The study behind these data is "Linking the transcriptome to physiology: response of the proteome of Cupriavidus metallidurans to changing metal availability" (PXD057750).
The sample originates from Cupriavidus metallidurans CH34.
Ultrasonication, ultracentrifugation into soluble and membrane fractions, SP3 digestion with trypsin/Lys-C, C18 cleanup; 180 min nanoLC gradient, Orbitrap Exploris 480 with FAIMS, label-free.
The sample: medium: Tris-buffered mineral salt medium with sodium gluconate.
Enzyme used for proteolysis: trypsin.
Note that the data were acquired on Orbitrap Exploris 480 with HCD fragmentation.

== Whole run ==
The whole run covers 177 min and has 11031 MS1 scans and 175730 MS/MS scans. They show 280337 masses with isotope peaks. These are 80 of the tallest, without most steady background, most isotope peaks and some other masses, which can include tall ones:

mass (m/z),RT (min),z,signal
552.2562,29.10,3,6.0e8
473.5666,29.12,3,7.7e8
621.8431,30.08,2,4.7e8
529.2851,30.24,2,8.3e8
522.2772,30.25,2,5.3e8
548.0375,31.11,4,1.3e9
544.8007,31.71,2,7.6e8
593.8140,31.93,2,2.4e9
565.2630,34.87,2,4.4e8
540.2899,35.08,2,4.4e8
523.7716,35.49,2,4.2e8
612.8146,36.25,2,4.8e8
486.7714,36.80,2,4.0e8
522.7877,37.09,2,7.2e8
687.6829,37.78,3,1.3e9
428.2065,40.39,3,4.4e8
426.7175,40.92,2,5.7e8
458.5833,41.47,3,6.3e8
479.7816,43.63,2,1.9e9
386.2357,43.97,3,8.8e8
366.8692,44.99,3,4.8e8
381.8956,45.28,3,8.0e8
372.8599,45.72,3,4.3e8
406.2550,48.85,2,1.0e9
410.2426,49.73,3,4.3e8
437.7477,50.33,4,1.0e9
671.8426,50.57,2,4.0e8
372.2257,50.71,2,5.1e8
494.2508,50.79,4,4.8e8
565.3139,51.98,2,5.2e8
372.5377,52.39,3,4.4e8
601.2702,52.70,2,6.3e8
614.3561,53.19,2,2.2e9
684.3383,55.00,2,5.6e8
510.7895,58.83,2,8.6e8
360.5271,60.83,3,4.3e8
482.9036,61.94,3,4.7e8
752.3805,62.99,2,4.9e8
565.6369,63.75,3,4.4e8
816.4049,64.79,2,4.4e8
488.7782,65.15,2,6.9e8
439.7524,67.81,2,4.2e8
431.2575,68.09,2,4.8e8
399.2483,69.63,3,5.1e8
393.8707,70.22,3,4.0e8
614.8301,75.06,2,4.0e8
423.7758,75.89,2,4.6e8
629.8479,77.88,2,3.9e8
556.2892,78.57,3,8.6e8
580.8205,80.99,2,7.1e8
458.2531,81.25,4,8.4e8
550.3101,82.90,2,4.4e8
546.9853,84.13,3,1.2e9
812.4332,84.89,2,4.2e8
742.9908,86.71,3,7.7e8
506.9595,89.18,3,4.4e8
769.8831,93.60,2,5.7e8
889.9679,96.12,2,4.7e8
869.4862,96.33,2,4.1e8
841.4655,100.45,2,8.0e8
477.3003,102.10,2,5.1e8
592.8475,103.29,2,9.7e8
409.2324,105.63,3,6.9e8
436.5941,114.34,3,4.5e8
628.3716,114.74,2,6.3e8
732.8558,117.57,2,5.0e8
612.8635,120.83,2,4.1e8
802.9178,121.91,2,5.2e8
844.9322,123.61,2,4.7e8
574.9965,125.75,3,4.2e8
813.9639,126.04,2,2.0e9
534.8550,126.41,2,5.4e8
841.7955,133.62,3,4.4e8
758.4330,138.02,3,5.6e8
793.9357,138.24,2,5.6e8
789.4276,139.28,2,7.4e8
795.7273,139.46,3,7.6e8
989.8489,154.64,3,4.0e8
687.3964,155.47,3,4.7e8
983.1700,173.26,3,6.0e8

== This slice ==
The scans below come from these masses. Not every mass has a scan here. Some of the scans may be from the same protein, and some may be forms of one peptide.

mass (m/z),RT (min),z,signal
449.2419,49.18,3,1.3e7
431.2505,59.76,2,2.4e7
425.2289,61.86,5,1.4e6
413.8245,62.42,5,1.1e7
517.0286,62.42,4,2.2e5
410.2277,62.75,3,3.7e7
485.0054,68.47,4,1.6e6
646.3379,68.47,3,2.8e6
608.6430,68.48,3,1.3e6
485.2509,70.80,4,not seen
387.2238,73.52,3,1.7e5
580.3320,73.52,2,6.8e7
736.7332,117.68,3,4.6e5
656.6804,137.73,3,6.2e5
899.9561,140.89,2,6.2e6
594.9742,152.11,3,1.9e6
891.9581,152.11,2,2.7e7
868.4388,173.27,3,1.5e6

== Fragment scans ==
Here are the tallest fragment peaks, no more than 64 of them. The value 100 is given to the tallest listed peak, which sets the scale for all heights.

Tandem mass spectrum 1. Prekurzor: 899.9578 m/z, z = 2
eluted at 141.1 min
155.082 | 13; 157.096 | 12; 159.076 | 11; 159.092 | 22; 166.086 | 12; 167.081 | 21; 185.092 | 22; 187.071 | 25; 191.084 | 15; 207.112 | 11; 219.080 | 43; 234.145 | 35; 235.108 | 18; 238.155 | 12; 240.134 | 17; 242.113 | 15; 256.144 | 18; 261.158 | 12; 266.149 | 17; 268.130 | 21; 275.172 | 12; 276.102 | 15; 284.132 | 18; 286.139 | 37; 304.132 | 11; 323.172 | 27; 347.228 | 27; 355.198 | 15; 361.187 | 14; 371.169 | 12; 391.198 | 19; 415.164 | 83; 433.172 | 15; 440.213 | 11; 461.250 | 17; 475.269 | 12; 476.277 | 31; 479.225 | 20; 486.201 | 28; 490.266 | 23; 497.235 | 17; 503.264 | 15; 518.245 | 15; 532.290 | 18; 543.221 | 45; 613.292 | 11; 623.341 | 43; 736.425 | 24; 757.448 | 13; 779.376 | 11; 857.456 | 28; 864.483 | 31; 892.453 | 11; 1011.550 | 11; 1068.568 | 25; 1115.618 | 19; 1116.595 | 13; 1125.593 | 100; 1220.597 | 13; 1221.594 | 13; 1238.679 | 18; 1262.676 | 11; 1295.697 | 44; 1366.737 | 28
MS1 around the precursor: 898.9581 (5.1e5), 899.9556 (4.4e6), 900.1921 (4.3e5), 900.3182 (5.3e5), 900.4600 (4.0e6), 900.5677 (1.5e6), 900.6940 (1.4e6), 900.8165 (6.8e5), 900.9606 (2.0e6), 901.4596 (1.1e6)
Match: EGVM(+15.99)AGIGGFGALFELSK, 99%
From: Phosphoribosylformylglycinamidine cyclo-ligase (purM, Q1LJ92)
Marked peaks: 157.096 (int GV) | 159.076 (a2) | 187.071 (b2) | 191.084 (int M(+15.99)A-CO) | 219.080 (int M(+15.99)A) | 234.145 (y2) | 261.158 (int LF) | 268.130 (b3-H2O) | 276.102 (int M(+15.99)AG) | 286.139 (b3) | 304.132 (int GVM(+15.99)) | 347.228 (y3) | 415.164 (b4-H2O) | 433.172 (b4) | 440.213 (b5-CH4SO) | 486.201 (b5-H2O) | 497.235 (b6-CH4SO) | 543.221 (b6-H2O) | 623.341 (y5) | 736.425 (y6) | 864.483 (y8) | 1011.550 (y9) | 1068.568 (y10) | 1125.593 (y11) | 1238.679 (y12) | 1295.697 (y13) | 1366.737 (y14)

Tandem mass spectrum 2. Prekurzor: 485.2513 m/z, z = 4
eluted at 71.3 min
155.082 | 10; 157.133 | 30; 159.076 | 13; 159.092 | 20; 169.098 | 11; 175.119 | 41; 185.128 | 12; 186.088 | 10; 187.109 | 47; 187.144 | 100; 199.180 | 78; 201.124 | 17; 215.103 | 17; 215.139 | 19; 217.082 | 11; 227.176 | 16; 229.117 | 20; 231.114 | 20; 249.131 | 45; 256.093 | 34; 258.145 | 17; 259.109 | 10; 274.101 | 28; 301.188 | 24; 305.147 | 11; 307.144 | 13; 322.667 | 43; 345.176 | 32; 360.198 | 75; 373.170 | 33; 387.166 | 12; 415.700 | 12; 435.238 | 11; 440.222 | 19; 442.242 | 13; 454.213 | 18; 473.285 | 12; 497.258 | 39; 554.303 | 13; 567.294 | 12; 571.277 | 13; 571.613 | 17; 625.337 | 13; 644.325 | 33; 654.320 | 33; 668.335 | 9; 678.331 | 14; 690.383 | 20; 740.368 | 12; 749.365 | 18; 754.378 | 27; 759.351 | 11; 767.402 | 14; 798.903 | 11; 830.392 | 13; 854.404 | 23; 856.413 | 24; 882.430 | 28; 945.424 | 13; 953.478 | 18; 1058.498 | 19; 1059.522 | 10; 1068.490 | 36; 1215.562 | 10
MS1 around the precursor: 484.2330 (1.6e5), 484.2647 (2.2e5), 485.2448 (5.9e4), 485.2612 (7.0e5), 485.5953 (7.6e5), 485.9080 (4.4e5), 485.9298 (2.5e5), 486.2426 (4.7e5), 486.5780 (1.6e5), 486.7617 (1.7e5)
Match: IIDVARPN(+0.98)LDADFHGQR, 95%
From: Phosphoribosylformylglycinamidine cyclo-ligase (purM, Q1LJ92)
Marked peaks: 175.119 (y1) | 199.180 (a2) | 227.176 (b2) | 249.131 (y4++) | 322.667 (y5++) | 360.198 (y3) | 415.700 (y7++) | 440.222 (int ARPN(+0.98)) | 442.242 (int DVAR) | 497.258 (y4) | 571.277 (y15+++) | 571.613 (y15+++ isotope) | 644.325 (y5) | 740.368 (y13-H2O++) | 749.365 (y13++) | 759.351 (y6) | 798.903 (y14++) | 830.392 (y7) | 856.413 (y15++) | 882.430 (b16++) | 945.424 (y8) | 1058.498 (y9)

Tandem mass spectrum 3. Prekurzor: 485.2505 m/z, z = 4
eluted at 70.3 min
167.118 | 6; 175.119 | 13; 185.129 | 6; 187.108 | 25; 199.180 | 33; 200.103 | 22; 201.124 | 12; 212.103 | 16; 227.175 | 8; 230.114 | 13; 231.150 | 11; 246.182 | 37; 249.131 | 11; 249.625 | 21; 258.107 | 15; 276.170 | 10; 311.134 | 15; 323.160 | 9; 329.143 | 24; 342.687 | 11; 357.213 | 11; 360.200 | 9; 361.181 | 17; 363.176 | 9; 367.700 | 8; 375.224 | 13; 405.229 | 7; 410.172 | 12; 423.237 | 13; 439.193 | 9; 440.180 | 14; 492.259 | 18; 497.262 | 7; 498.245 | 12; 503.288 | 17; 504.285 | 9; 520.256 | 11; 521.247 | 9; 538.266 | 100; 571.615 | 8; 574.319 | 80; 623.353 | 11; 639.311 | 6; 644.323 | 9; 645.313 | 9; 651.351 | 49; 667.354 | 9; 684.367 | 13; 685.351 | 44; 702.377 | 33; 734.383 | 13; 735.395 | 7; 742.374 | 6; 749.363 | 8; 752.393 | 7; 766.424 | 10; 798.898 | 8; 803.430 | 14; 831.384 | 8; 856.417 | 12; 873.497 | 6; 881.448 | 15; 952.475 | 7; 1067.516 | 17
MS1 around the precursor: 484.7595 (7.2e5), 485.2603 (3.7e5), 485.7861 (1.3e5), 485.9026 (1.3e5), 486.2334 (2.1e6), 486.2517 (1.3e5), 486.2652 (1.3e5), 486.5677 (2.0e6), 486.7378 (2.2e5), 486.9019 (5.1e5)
Same precursor as scan 2. A modification may sit on another residue here, which would move the fragments between the two sites. Recurring here: that scan's b2, y1, y13++, y14++ and y15++.
Match: IIDVARPNLDADFHGQ(+0.98)R, 95%
From: Phosphoribosylformylglycinamidine cyclo-ligase (purM, Q1LJ92)
Marked peaks: 175.119 (y1) | 199.180 (a2) | 227.175 (b2) | 249.625 (y4++) | 323.160 (y5++) | 361.181 (y3) | 498.245 (y4) | 521.247 (y9-H2O++) | 645.313 (y5) | 749.363 (y13++) | 798.898 (y14++) | 831.384 (y7) | 856.417 (y15++)

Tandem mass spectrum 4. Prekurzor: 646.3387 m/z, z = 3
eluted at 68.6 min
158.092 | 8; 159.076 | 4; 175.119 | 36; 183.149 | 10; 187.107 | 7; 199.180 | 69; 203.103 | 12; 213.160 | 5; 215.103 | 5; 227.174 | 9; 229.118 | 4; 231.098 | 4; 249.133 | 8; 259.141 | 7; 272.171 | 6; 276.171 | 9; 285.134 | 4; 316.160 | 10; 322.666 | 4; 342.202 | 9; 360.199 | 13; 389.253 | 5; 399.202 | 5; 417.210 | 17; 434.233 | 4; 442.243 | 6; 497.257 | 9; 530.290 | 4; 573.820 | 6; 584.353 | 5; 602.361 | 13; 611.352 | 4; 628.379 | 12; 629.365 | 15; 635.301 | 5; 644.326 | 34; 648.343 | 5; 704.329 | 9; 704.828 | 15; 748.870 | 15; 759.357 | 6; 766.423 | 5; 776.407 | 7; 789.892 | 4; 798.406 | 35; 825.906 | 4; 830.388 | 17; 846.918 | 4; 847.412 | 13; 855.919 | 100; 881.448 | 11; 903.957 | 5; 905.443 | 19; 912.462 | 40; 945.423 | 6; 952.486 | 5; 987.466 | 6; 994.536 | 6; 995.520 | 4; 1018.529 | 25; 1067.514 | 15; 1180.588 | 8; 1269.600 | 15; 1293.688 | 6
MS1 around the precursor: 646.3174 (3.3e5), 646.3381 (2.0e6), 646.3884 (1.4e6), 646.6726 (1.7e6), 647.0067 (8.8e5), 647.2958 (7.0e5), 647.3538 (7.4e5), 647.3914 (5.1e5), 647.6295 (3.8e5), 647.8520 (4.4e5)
Against scan 3, this peptide measures about 0.98 Da lighter. Shared peaks include scan 3's b2 and y1. Moved by the same mass, divided by the ion's charge: scan 3's y3 to 360.199, y4 to 497.257, y4++ to 249.133, y5 to 644.326, y5++ to 322.666.
Match: IIDVARPNLDADFHGQR, 99%
From: Phosphoribosylformylglycinamidine cyclo-ligase (purM, Q1LJ92)
Marked peaks: 158.092 (y1-NH3) | 175.119 (y1) | 187.107 (int DV-CO) | 199.180 (a2) | 215.103 (int DV) | 227.174 (b2) | 229.118 (int ID) | 249.133 (y4++) | 285.134 (int FH) | 322.666 (y5++) | 342.202 (b3) | 360.199 (y3) | 442.243 (int DVAR) | 497.257 (y4) | 635.301 (y11++) | 644.326 (y5) | 748.870 (y13++) | 759.357 (y6) | 789.892 (y14-NH3++) | 798.406 (y14++) | 830.388 (y7) | 846.918 (y15-H2O++) | 847.412 (y15-NH3++) | 855.919 (y15++) | 903.957 (y16-NH3++) | 912.462 (y16++) | 945.423 (y8) | 1269.600 (y11) | 1293.688 (b12)

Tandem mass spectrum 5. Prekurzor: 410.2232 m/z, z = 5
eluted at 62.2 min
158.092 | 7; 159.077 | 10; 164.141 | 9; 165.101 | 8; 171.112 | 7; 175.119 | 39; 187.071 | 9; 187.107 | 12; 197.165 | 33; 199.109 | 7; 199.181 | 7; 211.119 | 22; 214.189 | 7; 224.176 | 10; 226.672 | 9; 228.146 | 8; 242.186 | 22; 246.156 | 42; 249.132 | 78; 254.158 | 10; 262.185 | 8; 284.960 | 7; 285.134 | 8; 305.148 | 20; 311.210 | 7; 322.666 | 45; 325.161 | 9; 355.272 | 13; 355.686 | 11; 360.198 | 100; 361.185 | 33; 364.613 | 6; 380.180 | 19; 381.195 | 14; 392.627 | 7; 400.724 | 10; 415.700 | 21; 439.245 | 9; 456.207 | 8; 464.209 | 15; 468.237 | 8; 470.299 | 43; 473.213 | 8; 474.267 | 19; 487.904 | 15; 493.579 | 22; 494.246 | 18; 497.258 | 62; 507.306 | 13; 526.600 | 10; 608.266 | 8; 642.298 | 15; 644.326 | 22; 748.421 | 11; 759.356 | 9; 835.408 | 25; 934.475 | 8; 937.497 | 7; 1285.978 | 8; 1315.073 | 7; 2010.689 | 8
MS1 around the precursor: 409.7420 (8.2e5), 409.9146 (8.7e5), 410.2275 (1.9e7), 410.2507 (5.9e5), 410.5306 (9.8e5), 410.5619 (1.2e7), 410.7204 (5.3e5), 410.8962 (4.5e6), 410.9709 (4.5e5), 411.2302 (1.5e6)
Relative to scan 4, the neutral mass is about 110.09 Da heavier. Shared peaks include scan 4's y1, y3, y4, y4++, y5, y5++ and y6.
Match: KIIDVARPNLD(-18.01)ADFHGQR, 80%
From: Phosphoribosylformylglycinamidine cyclo-ligase (purM, Q1LJ92), if the peptide is right
Marked peaks: 158.092 (y1-NH3) | 159.077 (int AD-CO) | 171.112 (int VA) | 175.119 (y1) | 187.071 (int AD) | 214.189 (a2) | 224.176 (b2-H2O) | 228.146 (int AR) | 242.186 (b2) | 249.132 (y4++) | 285.134 (int FH) | 322.666 (y5++) | 355.272 (b3) | 360.198 (y3) | 380.180 (y6++) | 415.700 (y7++) | 464.209 (y8++) | 470.299 (b4) | 493.579 (y13+++) | 497.258 (y4) | 526.600 (y14+++) | 608.266 (int PNLD(-18.01)AD) | 644.326 (y5) | 759.356 (y6)

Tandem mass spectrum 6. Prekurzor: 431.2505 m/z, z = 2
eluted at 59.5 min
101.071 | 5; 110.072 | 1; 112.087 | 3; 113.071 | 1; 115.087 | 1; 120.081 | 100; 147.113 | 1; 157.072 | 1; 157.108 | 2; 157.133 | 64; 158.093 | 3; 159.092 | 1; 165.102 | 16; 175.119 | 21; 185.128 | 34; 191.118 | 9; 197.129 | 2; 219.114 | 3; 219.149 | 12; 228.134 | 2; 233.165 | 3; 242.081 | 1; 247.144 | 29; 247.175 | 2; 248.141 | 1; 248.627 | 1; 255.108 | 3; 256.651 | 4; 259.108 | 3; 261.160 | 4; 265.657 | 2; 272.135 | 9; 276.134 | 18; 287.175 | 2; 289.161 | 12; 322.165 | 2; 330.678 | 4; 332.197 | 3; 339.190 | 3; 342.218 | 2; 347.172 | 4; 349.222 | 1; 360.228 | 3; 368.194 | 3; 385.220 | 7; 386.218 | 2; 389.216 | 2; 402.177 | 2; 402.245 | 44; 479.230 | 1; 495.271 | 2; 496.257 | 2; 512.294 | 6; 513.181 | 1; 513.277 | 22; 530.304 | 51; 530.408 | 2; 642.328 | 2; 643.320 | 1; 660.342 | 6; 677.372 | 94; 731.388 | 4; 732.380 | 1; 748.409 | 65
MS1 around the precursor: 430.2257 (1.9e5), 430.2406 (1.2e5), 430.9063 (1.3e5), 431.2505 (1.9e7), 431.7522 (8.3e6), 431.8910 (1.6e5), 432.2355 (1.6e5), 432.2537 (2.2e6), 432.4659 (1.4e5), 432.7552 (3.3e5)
Match: LAFQLNR, 99%
From: Phosphoribosylformylglycinamidine cyclo-ligase (purM, Q1LJ92)
Marked peaks: 101.071 (Q immonium) | 112.087 (R-NH3 immonium) | 120.081 (F immonium) | 157.108 (y1-H2O) | 157.133 (a2) | 158.093 (y1-NH3) | 175.119 (y1) | 185.128 (b2) | 191.118 (int AF-CO) | 219.114 (int AF) | 228.134 (int LN) | 248.141 (int FQ-CO) | 265.657 (y4++) | 272.135 (y2-NH3) | 276.134 (int FQ) | 289.161 (y2) | 330.678 (y5-NH3++) | 332.197 (b3) | 339.190 (y5++) | 347.172 (int AFQ) | 385.220 (y3-NH3) | 389.216 (int FQL) | 402.245 (y3) | 512.294 (y4-H2O) | 513.277 (y4-NH3) | 530.304 (y4) | 660.342 (y5-NH3) | 677.372 (y5) | 731.388 (y6-NH3) | 748.409 (y6)

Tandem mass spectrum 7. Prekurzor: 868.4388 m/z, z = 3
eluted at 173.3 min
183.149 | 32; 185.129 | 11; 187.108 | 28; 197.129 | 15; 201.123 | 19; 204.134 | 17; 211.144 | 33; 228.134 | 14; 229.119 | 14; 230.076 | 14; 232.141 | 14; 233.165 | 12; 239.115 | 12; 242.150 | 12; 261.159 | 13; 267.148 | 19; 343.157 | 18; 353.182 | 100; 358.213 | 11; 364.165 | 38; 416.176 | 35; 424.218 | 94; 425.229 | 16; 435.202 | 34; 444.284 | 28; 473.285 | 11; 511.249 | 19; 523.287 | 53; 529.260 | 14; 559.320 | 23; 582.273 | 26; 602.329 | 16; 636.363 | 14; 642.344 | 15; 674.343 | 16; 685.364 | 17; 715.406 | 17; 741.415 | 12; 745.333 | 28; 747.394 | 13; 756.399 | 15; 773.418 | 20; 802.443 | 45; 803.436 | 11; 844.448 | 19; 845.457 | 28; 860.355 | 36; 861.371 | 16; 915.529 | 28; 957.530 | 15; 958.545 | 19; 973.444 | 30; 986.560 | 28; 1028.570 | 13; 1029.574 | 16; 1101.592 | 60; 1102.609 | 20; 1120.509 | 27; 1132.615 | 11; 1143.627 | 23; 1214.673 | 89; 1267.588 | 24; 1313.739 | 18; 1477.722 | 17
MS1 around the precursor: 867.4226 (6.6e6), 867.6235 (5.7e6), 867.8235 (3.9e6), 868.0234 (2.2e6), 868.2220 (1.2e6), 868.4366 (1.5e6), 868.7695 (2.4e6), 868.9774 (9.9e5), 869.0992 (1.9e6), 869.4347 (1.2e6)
Match: SVNDILVQGAEPLFFLDYFAC(+57.02)GK, 90%
From: Phosphoribosylformylglycinamidine cyclo-ligase (purM, Q1LJ92)
Marked peaks: 187.108 (b2) | 204.134 (y2) | 358.213 (int PLF) | 364.165 (y3) | 416.176 (b4) | 435.202 (y4) | 511.249 (b5-H2O) | 529.260 (b5) | 582.273 (y5) | 642.344 (b6) | 741.415 (b7) | 745.333 (y6) | 860.355 (y7) | 973.444 (y8) | 1120.509 (y9) | 1267.588 (y10) | 1477.722 (y12)

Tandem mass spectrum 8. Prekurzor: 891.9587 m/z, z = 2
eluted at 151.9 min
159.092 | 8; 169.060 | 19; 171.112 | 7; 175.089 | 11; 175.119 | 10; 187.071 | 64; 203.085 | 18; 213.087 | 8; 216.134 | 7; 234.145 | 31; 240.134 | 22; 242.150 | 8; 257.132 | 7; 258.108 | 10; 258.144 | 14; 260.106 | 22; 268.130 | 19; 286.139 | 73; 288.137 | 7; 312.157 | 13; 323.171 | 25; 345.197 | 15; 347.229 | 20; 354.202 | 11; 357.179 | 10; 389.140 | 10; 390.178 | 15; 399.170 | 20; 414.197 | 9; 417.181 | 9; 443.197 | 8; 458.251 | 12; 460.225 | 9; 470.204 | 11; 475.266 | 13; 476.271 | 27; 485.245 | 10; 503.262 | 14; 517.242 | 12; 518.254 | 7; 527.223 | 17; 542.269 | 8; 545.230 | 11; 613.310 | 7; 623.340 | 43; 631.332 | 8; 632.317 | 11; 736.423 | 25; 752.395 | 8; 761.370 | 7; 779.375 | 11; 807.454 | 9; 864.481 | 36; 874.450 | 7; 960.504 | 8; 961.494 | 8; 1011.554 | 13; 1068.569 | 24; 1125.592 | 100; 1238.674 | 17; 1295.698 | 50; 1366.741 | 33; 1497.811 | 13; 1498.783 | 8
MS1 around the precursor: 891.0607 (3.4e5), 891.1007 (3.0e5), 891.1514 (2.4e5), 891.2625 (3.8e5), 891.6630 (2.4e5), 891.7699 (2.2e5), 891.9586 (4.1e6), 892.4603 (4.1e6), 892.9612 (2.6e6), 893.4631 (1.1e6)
Against scan 1, this peptide measures about 16.00 Da lighter. The peaks in common include that scan's y6, y8, y9, y10, y11, y12, y13 and y14. Shifted by that mass: that scan's b4 to 417.181.
Match: EGVMAGIGGFGALFELSK, 99%
From: Phosphoribosylformylglycinamidine cyclo-ligase (purM, Q1LJ92)
Marked peaks: 169.060 (b2-H2O) | 171.112 (int GI) | 175.089 (int MA-CO) | 187.071 (b2) | 203.085 (int MA) | 216.134 (y2-H2O) | 234.145 (y2) | 242.150 (int AGI) | 258.144 (a3) | 260.106 (int MAG) | 268.130 (b3-H2O) | 286.139 (b3) | 288.137 (int GVM) | 347.229 (y3) | 399.170 (b4-H2O) | 417.181 (b4) | 470.204 (b5-H2O) | 476.271 (y4) | 527.223 (b6-H2O) | 623.340 (y5) | 736.423 (y6) | 807.454 (y7) | 864.481 (y8) | 1011.554 (y9) | 1068.569 (y10) | 1125.592 (y11) | 1238.674 (y12) | 1295.698 (y13) | 1366.741 (y14)

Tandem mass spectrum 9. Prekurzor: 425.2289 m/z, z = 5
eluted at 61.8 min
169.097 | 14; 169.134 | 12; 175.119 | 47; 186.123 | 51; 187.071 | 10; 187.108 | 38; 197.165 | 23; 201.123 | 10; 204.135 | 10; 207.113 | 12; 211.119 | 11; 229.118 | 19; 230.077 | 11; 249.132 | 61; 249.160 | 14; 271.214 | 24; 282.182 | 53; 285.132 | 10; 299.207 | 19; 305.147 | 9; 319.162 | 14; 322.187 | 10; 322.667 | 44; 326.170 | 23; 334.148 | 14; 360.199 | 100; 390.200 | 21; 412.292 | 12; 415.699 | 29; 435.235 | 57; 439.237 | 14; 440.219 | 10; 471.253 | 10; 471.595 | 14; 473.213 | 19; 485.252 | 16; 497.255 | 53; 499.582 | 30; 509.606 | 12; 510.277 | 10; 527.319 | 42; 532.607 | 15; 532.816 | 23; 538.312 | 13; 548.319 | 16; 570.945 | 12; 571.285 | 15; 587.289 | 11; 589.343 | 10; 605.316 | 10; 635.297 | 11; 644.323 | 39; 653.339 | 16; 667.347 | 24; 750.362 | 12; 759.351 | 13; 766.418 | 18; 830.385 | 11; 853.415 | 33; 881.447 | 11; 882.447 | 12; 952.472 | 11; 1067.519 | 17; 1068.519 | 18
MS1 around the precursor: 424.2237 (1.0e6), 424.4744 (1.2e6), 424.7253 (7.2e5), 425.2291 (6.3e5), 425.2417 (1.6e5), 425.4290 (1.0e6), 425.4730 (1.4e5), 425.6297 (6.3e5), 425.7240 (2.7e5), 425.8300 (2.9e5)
Against scan 4, the neutral mass is about 185.11 Da heavier. Recurring here: that scan's y3, y4, y4++, y5, y5++, y6, y7 and y11++. Shifted by that mass: that scan's b2 to 412.292 (b3 here), b3 to 527.319 (b4 here).
Match: K(+57.02)IIDVARPNLDADFHGQR, 75% or (+57.02)-KIIDVARPNLDADFHGQR, 15%
Positional isomers that this scan does not fully resolve.
From: Phosphoribosylformylglycinamidine cyclo-ligase (purM, Q1LJ92)
Marked peaks (top candidate): 175.119 (y1) | 187.071 (int DA) | 201.123 (int ID-CO) | 229.118 (int ID) | 249.132 (y4++) | 271.214 (a2) | 282.182 (b2-NH3) | 285.132 (int FH) | 299.207 (b2) | 322.667 (y5++) | 360.199 (y3) | 412.292 (b3) | 415.699 (y7++) | 439.237 (int ARPN) | 473.213 (y8++) | 497.255 (y4) | 499.582 (y13+++) | 527.319 (b4) | 532.607 (y14+++) | 532.816 (b9++) | 570.945 (y15+++) | 635.297 (y11++) | 644.323 (y5) | 759.351 (y6) | 830.385 (y7)

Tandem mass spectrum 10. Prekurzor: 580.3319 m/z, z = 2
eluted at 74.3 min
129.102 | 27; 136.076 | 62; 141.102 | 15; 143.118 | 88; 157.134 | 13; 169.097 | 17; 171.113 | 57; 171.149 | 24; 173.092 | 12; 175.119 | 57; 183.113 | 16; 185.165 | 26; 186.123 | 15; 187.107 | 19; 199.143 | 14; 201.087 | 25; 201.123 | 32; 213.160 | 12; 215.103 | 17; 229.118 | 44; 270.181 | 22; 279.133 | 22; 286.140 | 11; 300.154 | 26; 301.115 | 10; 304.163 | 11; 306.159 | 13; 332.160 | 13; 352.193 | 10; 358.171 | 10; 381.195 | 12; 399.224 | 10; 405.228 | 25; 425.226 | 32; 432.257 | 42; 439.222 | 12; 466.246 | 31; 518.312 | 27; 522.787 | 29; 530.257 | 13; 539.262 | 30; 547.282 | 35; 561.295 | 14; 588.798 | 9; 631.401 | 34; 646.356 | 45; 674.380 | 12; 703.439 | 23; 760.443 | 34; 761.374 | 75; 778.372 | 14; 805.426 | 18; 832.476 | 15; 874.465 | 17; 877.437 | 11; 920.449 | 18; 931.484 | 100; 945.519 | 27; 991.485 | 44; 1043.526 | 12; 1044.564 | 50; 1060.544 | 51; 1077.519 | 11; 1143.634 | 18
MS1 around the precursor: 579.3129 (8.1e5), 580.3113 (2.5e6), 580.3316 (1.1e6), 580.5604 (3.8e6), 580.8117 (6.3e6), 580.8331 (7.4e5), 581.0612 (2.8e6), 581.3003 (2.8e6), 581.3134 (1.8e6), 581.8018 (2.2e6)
Match: LDVETAATVIK, 90%
From: Phosphoribosylformylglycinamidine cyclo-ligase (purM, Q1LJ92)
Marked peaks: 129.102 (y1-H2O) | 201.123 (a2) | 229.118 (b2) | 439.222 (b4-H2O) | 703.439 (y7) | 832.476 (y8)
Likely interfering peptide: VDGQELLVMR [z=2] - 175.119 (y1) | 215.103 (b2) | 306.159 (y2) | 405.228 (y3) | 518.312 (y4) | 760.443 (y6) | 945.519 (y8) | 1060.544 (y9)

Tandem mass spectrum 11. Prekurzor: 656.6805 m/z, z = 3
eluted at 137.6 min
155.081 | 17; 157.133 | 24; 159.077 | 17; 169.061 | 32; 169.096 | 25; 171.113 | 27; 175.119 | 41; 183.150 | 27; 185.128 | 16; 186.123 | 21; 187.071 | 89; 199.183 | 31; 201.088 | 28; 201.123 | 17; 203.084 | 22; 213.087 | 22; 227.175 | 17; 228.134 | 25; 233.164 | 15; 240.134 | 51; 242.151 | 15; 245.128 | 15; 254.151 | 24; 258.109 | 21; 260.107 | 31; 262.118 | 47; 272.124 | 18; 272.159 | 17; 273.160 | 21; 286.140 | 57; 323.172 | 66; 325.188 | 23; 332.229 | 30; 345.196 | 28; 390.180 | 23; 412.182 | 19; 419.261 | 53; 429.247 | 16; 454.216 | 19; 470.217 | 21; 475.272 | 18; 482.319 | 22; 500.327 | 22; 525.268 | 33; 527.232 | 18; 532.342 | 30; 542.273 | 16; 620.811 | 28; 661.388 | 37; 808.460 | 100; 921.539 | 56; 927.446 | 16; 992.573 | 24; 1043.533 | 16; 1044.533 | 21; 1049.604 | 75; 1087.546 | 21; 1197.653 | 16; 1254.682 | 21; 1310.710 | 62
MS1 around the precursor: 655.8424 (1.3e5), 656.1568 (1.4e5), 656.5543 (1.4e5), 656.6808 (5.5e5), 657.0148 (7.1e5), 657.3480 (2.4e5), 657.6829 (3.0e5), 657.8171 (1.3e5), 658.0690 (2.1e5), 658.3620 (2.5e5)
Relative to scan 8, the neutral mass is about 185.12 Da heavier. Shared peaks include that scan's b2 and b3. Shifted by that mass: scan 8's y2 to 419.261 (y3 here), y3 to 532.342 (y4 here), y4 to 661.388 (y5 here), y5 to 808.460 (y6 here), y6 to 921.539 (y7 here).
Match: EGVMAGIGGFGALFELSK(+57.02)K, 55% or EGVMAGIGGFGALFELSKK(+57.02), 20%
Positional isomers that this scan does not fully resolve.
From: Phosphoribosylformylglycinamidine cyclo-ligase (purM, Q1LJ92), if the peptide is right
Marked peaks (top candidate): 159.077 (a2) | 169.061 (b2-H2O) | 187.071 (b2) | 228.134 (int GIG) | 242.151 (int AGI) | 260.107 (int MAG) | 262.118 (int GGF) | 286.140 (b3) | 332.229 (y2) | 419.261 (y3) | 527.232 (b6-H2O) | 532.342 (y4) | 661.388 (y5) | 808.460 (y6) | 921.539 (y7) | 992.573 (y8) | 1049.604 (y9) | 1310.710 (y12)

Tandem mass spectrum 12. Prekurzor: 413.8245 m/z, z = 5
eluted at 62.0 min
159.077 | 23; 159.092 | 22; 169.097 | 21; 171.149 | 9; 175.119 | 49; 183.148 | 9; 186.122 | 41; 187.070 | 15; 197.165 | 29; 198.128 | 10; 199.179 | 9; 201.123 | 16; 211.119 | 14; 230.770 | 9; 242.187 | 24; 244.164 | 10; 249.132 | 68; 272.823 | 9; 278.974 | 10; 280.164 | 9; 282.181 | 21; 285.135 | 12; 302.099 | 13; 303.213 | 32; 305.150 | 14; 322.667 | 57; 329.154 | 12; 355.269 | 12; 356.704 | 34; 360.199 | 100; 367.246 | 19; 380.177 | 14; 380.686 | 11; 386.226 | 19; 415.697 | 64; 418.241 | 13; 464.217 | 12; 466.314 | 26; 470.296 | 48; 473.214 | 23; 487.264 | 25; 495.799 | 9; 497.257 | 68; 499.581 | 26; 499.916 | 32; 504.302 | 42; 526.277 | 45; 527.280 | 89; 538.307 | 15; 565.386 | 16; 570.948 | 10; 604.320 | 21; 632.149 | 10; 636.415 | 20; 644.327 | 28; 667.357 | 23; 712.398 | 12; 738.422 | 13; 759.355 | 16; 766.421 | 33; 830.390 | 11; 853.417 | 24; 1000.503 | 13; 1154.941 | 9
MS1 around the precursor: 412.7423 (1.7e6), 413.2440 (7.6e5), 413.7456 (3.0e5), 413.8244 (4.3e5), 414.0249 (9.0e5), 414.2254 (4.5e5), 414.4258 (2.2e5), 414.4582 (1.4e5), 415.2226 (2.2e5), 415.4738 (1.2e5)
Against scan 4, the neutral mass is about 128.09 Da heavier. Recurring here: that scan's y1, y3, y4, y4++, y5, y5++, y6 and y7. Moved by the same mass: that scan's b2 to 355.269 (b3 here), b3 to 470.296 (b4 here).
Match: KIIDVARPNLDADFHGQR, 99%
From: Phosphoribosylformylglycinamidine cyclo-ligase (purM, Q1LJ92)
Marked peaks: 159.077 (int DA-CO) | 175.119 (y1) | 187.070 (int DA) | 242.187 (b2) | 249.132 (y4++) | 285.135 (int FH) | 302.099 (int DAD) | 322.667 (y5++) | 355.269 (b3) | 360.199 (y3) | 380.177 (y6++) | 415.697 (y7++) | 470.296 (b4) | 473.214 (y8++) | 497.257 (y4) | 499.581 (y13+++) | 499.916 (y13+++ isotope) | 504.302 (b9++) | 570.948 (y15+++) | 644.327 (y5) | 759.355 (y6) | 830.390 (y7)

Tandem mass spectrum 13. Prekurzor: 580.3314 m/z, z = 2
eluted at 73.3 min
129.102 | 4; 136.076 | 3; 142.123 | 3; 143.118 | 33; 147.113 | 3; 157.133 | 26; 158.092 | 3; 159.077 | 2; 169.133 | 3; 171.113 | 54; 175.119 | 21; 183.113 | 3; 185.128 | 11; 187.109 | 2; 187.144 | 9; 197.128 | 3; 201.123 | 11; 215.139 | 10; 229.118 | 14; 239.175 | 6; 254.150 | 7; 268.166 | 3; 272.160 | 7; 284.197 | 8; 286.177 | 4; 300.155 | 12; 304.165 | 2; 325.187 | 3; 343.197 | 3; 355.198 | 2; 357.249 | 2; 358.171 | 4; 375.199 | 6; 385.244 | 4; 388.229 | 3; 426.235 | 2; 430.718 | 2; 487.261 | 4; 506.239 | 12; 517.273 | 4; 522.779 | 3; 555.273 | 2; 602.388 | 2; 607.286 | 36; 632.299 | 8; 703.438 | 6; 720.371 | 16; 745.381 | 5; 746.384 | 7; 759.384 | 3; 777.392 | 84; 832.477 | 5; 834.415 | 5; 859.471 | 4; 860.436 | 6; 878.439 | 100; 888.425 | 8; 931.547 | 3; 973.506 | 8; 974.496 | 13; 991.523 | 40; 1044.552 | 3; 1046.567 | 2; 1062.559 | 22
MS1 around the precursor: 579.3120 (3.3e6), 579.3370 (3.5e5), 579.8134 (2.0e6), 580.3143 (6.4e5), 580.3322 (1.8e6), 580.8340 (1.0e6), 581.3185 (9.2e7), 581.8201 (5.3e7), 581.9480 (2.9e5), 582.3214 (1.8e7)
The same precursor as scan 10. Recurring here: that scan's b2, y7 and y8.
Match: LDVETAATVIK, 90%
From: Phosphoribosylformylglycinamidine cyclo-ligase (purM, Q1LJ92)
Marked peaks: 129.102 (y1-H2O) | 147.113 (y1) | 201.123 (a2) | 229.118 (b2) | 602.388 (y6) | 703.438 (y7) | 832.477 (y8) | 931.547 (y9) | 1046.567 (y10)
Likely interfering peptide: VALTGLTMAER [z=2] - 171.113 (b2) | 175.119 (y1) | 284.197 (b3) | 375.199 (y3) | 385.244 (b4) | 506.239 (y4) | 607.286 (y5) | 720.371 (y6) | 777.392 (y7) | 878.439 (y8) | 991.523 (y9) | 1062.559 (y10)

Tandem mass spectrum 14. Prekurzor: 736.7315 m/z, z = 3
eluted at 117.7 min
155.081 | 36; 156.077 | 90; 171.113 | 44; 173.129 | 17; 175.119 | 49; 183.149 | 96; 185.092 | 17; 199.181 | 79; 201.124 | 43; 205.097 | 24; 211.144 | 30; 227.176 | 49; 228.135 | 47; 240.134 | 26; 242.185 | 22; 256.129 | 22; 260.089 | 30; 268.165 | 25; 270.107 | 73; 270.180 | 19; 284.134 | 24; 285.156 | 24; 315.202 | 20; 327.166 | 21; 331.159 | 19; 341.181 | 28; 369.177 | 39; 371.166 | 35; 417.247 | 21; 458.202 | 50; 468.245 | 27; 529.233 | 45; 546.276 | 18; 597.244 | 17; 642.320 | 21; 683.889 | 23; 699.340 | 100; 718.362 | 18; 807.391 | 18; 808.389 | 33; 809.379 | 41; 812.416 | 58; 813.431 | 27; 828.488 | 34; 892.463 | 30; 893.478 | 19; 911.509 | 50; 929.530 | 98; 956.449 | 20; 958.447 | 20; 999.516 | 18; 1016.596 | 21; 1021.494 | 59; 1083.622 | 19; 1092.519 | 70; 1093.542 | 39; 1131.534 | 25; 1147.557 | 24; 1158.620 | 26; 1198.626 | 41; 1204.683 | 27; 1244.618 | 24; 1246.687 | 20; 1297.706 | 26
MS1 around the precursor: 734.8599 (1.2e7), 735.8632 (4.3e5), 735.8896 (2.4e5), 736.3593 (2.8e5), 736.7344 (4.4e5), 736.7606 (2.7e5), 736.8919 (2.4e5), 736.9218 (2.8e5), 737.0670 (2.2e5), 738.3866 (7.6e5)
Match: KIIDGSTITPGDVVLGLASSGAH, 99%
From: Phosphoribosylformylglycinamidine cyclo-ligase (purM, Q1LJ92)
Marked peaks: 156.077 (y1) | 242.185 (b2) | 256.129 (int TPG) | 260.089 (int DGS) | 270.107 (int PGD) | 270.180 (int VLG) | 284.134 (y3) | 369.177 (int PGDV) | 371.166 (y4) | 458.202 (y5) | 468.245 (int PGDVV) | 529.233 (y6) | 642.320 (y7) | 699.340 (y8) | 812.416 (y9) | 828.488 (b8) | 893.478 (y10-H2O) | 911.509 (y10) | 929.530 (b9) | 1083.622 (b11) | 1198.626 (b12) | 1297.706 (b13)

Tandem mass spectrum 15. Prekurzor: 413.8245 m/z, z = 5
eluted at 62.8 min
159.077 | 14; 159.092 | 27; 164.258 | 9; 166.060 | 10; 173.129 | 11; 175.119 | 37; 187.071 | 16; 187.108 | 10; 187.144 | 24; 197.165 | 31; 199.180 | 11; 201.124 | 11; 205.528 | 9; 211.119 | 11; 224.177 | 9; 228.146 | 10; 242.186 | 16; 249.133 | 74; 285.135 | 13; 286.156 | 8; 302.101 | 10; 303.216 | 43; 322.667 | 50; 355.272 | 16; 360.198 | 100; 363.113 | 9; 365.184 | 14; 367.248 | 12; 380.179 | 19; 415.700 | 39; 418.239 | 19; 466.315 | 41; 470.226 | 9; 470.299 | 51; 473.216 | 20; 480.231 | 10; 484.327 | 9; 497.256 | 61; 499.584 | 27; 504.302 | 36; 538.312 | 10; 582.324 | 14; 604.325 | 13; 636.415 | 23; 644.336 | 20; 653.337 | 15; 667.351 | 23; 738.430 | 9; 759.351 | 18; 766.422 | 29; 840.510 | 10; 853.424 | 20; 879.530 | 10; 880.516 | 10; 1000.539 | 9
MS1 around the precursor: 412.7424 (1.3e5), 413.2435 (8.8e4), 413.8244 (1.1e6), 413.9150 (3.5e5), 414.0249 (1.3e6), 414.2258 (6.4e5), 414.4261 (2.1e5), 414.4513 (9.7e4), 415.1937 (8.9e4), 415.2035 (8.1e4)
The same precursor as scan 12. Recurring here: that scan's y4++, y5, y5++, y6, y6++, y7++, y8++ and y13+++.
Match: KIIDVARPNLDADFHGQR, 99%
From: Phosphoribosylformylglycinamidine cyclo-ligase (purM, Q1LJ92)
Marked peaks: 159.077 (int DA-CO) | 175.119 (y1) | 187.071 (int DA) | 224.177 (b2-H2O) | 228.146 (int AR) | 242.186 (b2) | 249.133 (y4++) | 285.135 (int FH) | 286.156 (y2-NH3) | 302.101 (int DAD) | 322.667 (y5++) | 355.272 (b3) | 360.198 (y3) | 380.179 (y6++) | 415.700 (y7++) | 470.299 (b4) | 473.216 (y8++) | 480.231 (y4-NH3) | 497.256 (y4) | 499.584 (y13+++) | 504.302 (b9++) | 644.336 (y5) | 759.351 (y6)

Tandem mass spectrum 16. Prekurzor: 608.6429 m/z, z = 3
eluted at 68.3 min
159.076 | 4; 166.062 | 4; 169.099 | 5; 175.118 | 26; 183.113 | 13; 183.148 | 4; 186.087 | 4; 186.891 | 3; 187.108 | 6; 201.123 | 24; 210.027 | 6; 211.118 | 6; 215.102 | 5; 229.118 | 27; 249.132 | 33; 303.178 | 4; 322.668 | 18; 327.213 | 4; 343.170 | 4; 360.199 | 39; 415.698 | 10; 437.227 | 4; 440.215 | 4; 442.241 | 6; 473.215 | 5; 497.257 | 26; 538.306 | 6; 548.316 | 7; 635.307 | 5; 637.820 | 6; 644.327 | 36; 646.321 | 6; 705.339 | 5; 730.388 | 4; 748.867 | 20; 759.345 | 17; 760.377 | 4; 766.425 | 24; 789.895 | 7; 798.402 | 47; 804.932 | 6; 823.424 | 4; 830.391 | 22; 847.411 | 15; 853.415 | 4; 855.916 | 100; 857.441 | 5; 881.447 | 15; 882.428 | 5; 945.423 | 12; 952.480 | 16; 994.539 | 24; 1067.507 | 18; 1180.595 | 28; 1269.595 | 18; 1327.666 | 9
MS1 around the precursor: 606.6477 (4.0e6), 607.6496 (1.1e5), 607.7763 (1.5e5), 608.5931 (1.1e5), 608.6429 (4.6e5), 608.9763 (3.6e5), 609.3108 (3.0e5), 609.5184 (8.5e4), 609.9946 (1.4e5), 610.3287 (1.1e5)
Relative to scan 4, the neutral mass is about 113.09 Da lighter. The two peak together, so the shorter may have broken off the longer in the ion source. Shared peaks include scan 4's y6, y7, y8, y11, y11++, y13++, y14++ and y15++. Moved by the same mass: that scan's b3 to 229.118 (b2 here), b12 to 1180.595 (b11 here).
Match: IDVARPNLDADFHGQR, 99%
From: Phosphoribosylformylglycinamidine cyclo-ligase (purM, Q1LJ92)
Marked peaks: 175.118 (y1) | 186.087 (int GQ) | 187.108 (int DV-CO) | 201.123 (a2) | 215.102 (int DV) | 229.118 (b2) | 249.132 (y4++) | 303.178 (y2) | 322.668 (y5++) | 327.213 (int VAR) | 343.170 (y3-NH3) | 360.199 (y3) | 415.698 (y7++) | 440.215 (int PNLD) | 442.241 (int DVAR) | 473.215 (y8++) | 497.257 (y4) | 538.306 (b5-NH3) | 635.307 (y11++) | 644.327 (y5) | 748.867 (y13++) | 759.345 (y6) | 766.425 (b7) | 789.895 (y14-NH3++) | 798.402 (y14++) | 830.391 (y7) | 847.411 (y15-NH3++) | 855.916 (y15++) | 945.423 (y8) | 994.539 (b9) | 1180.595 (b11) | 1269.595 (y11) | 1327.666 (b12)

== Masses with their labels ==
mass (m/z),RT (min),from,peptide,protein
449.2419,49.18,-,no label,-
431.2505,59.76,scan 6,LAFQLNR,purM
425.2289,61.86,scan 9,K(+57.02)IIDVARPNLDADFHGQR (site uncertain),purM
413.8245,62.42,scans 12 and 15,KIIDVARPNLDADFHGQR,purM
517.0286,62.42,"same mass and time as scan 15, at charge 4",KIIDVARPNLDADFHGQR,purM
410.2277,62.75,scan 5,KIIDVARPNLD(-18.01)ADFHGQR (uncertain),"purM, if the peptide is right"
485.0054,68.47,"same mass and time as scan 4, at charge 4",IIDVARPNLDADFHGQR,purM
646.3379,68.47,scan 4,IIDVARPNLDADFHGQR,purM
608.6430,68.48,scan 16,IDVARPNLDADFHGQR,purM
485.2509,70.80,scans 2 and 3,IIDVARPNLDADFHGQ(+0.98)R,purM
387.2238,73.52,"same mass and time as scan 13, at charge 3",LDVETAATVIK,purM
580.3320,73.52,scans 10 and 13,LDVETAATVIK,purM
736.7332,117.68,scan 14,KIIDGSTITPGDVVLGLASSGAH,purM
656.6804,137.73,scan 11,EGVMAGIGGFGALFELSK(+57.02)K (uncertain),"purM, if the peptide is right"
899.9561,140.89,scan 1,EGVM(+15.99)AGIGGFGALFELSK,purM
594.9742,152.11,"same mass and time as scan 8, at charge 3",EGVMAGIGGFGALFELSK,purM
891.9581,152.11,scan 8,EGVMAGIGGFGALFELSK,purM
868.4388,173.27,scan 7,SVNDILVQGAEPLFFLDYFAC(+57.02)GK,purM

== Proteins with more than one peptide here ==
- Scans 1, 2, 3, 4, 6, 7, 8, 9, 10, 12, 13, 14, 15 and 16: 8 peptides of Phosphoribosylformylglycinamidine cyclo-ligase (purM, Q1LJ92). These scans cover residues 41-58, 78-84, 96-129, 173-195 and 204-221 of its 350 residues. Scans 5 and 11 may belong here too.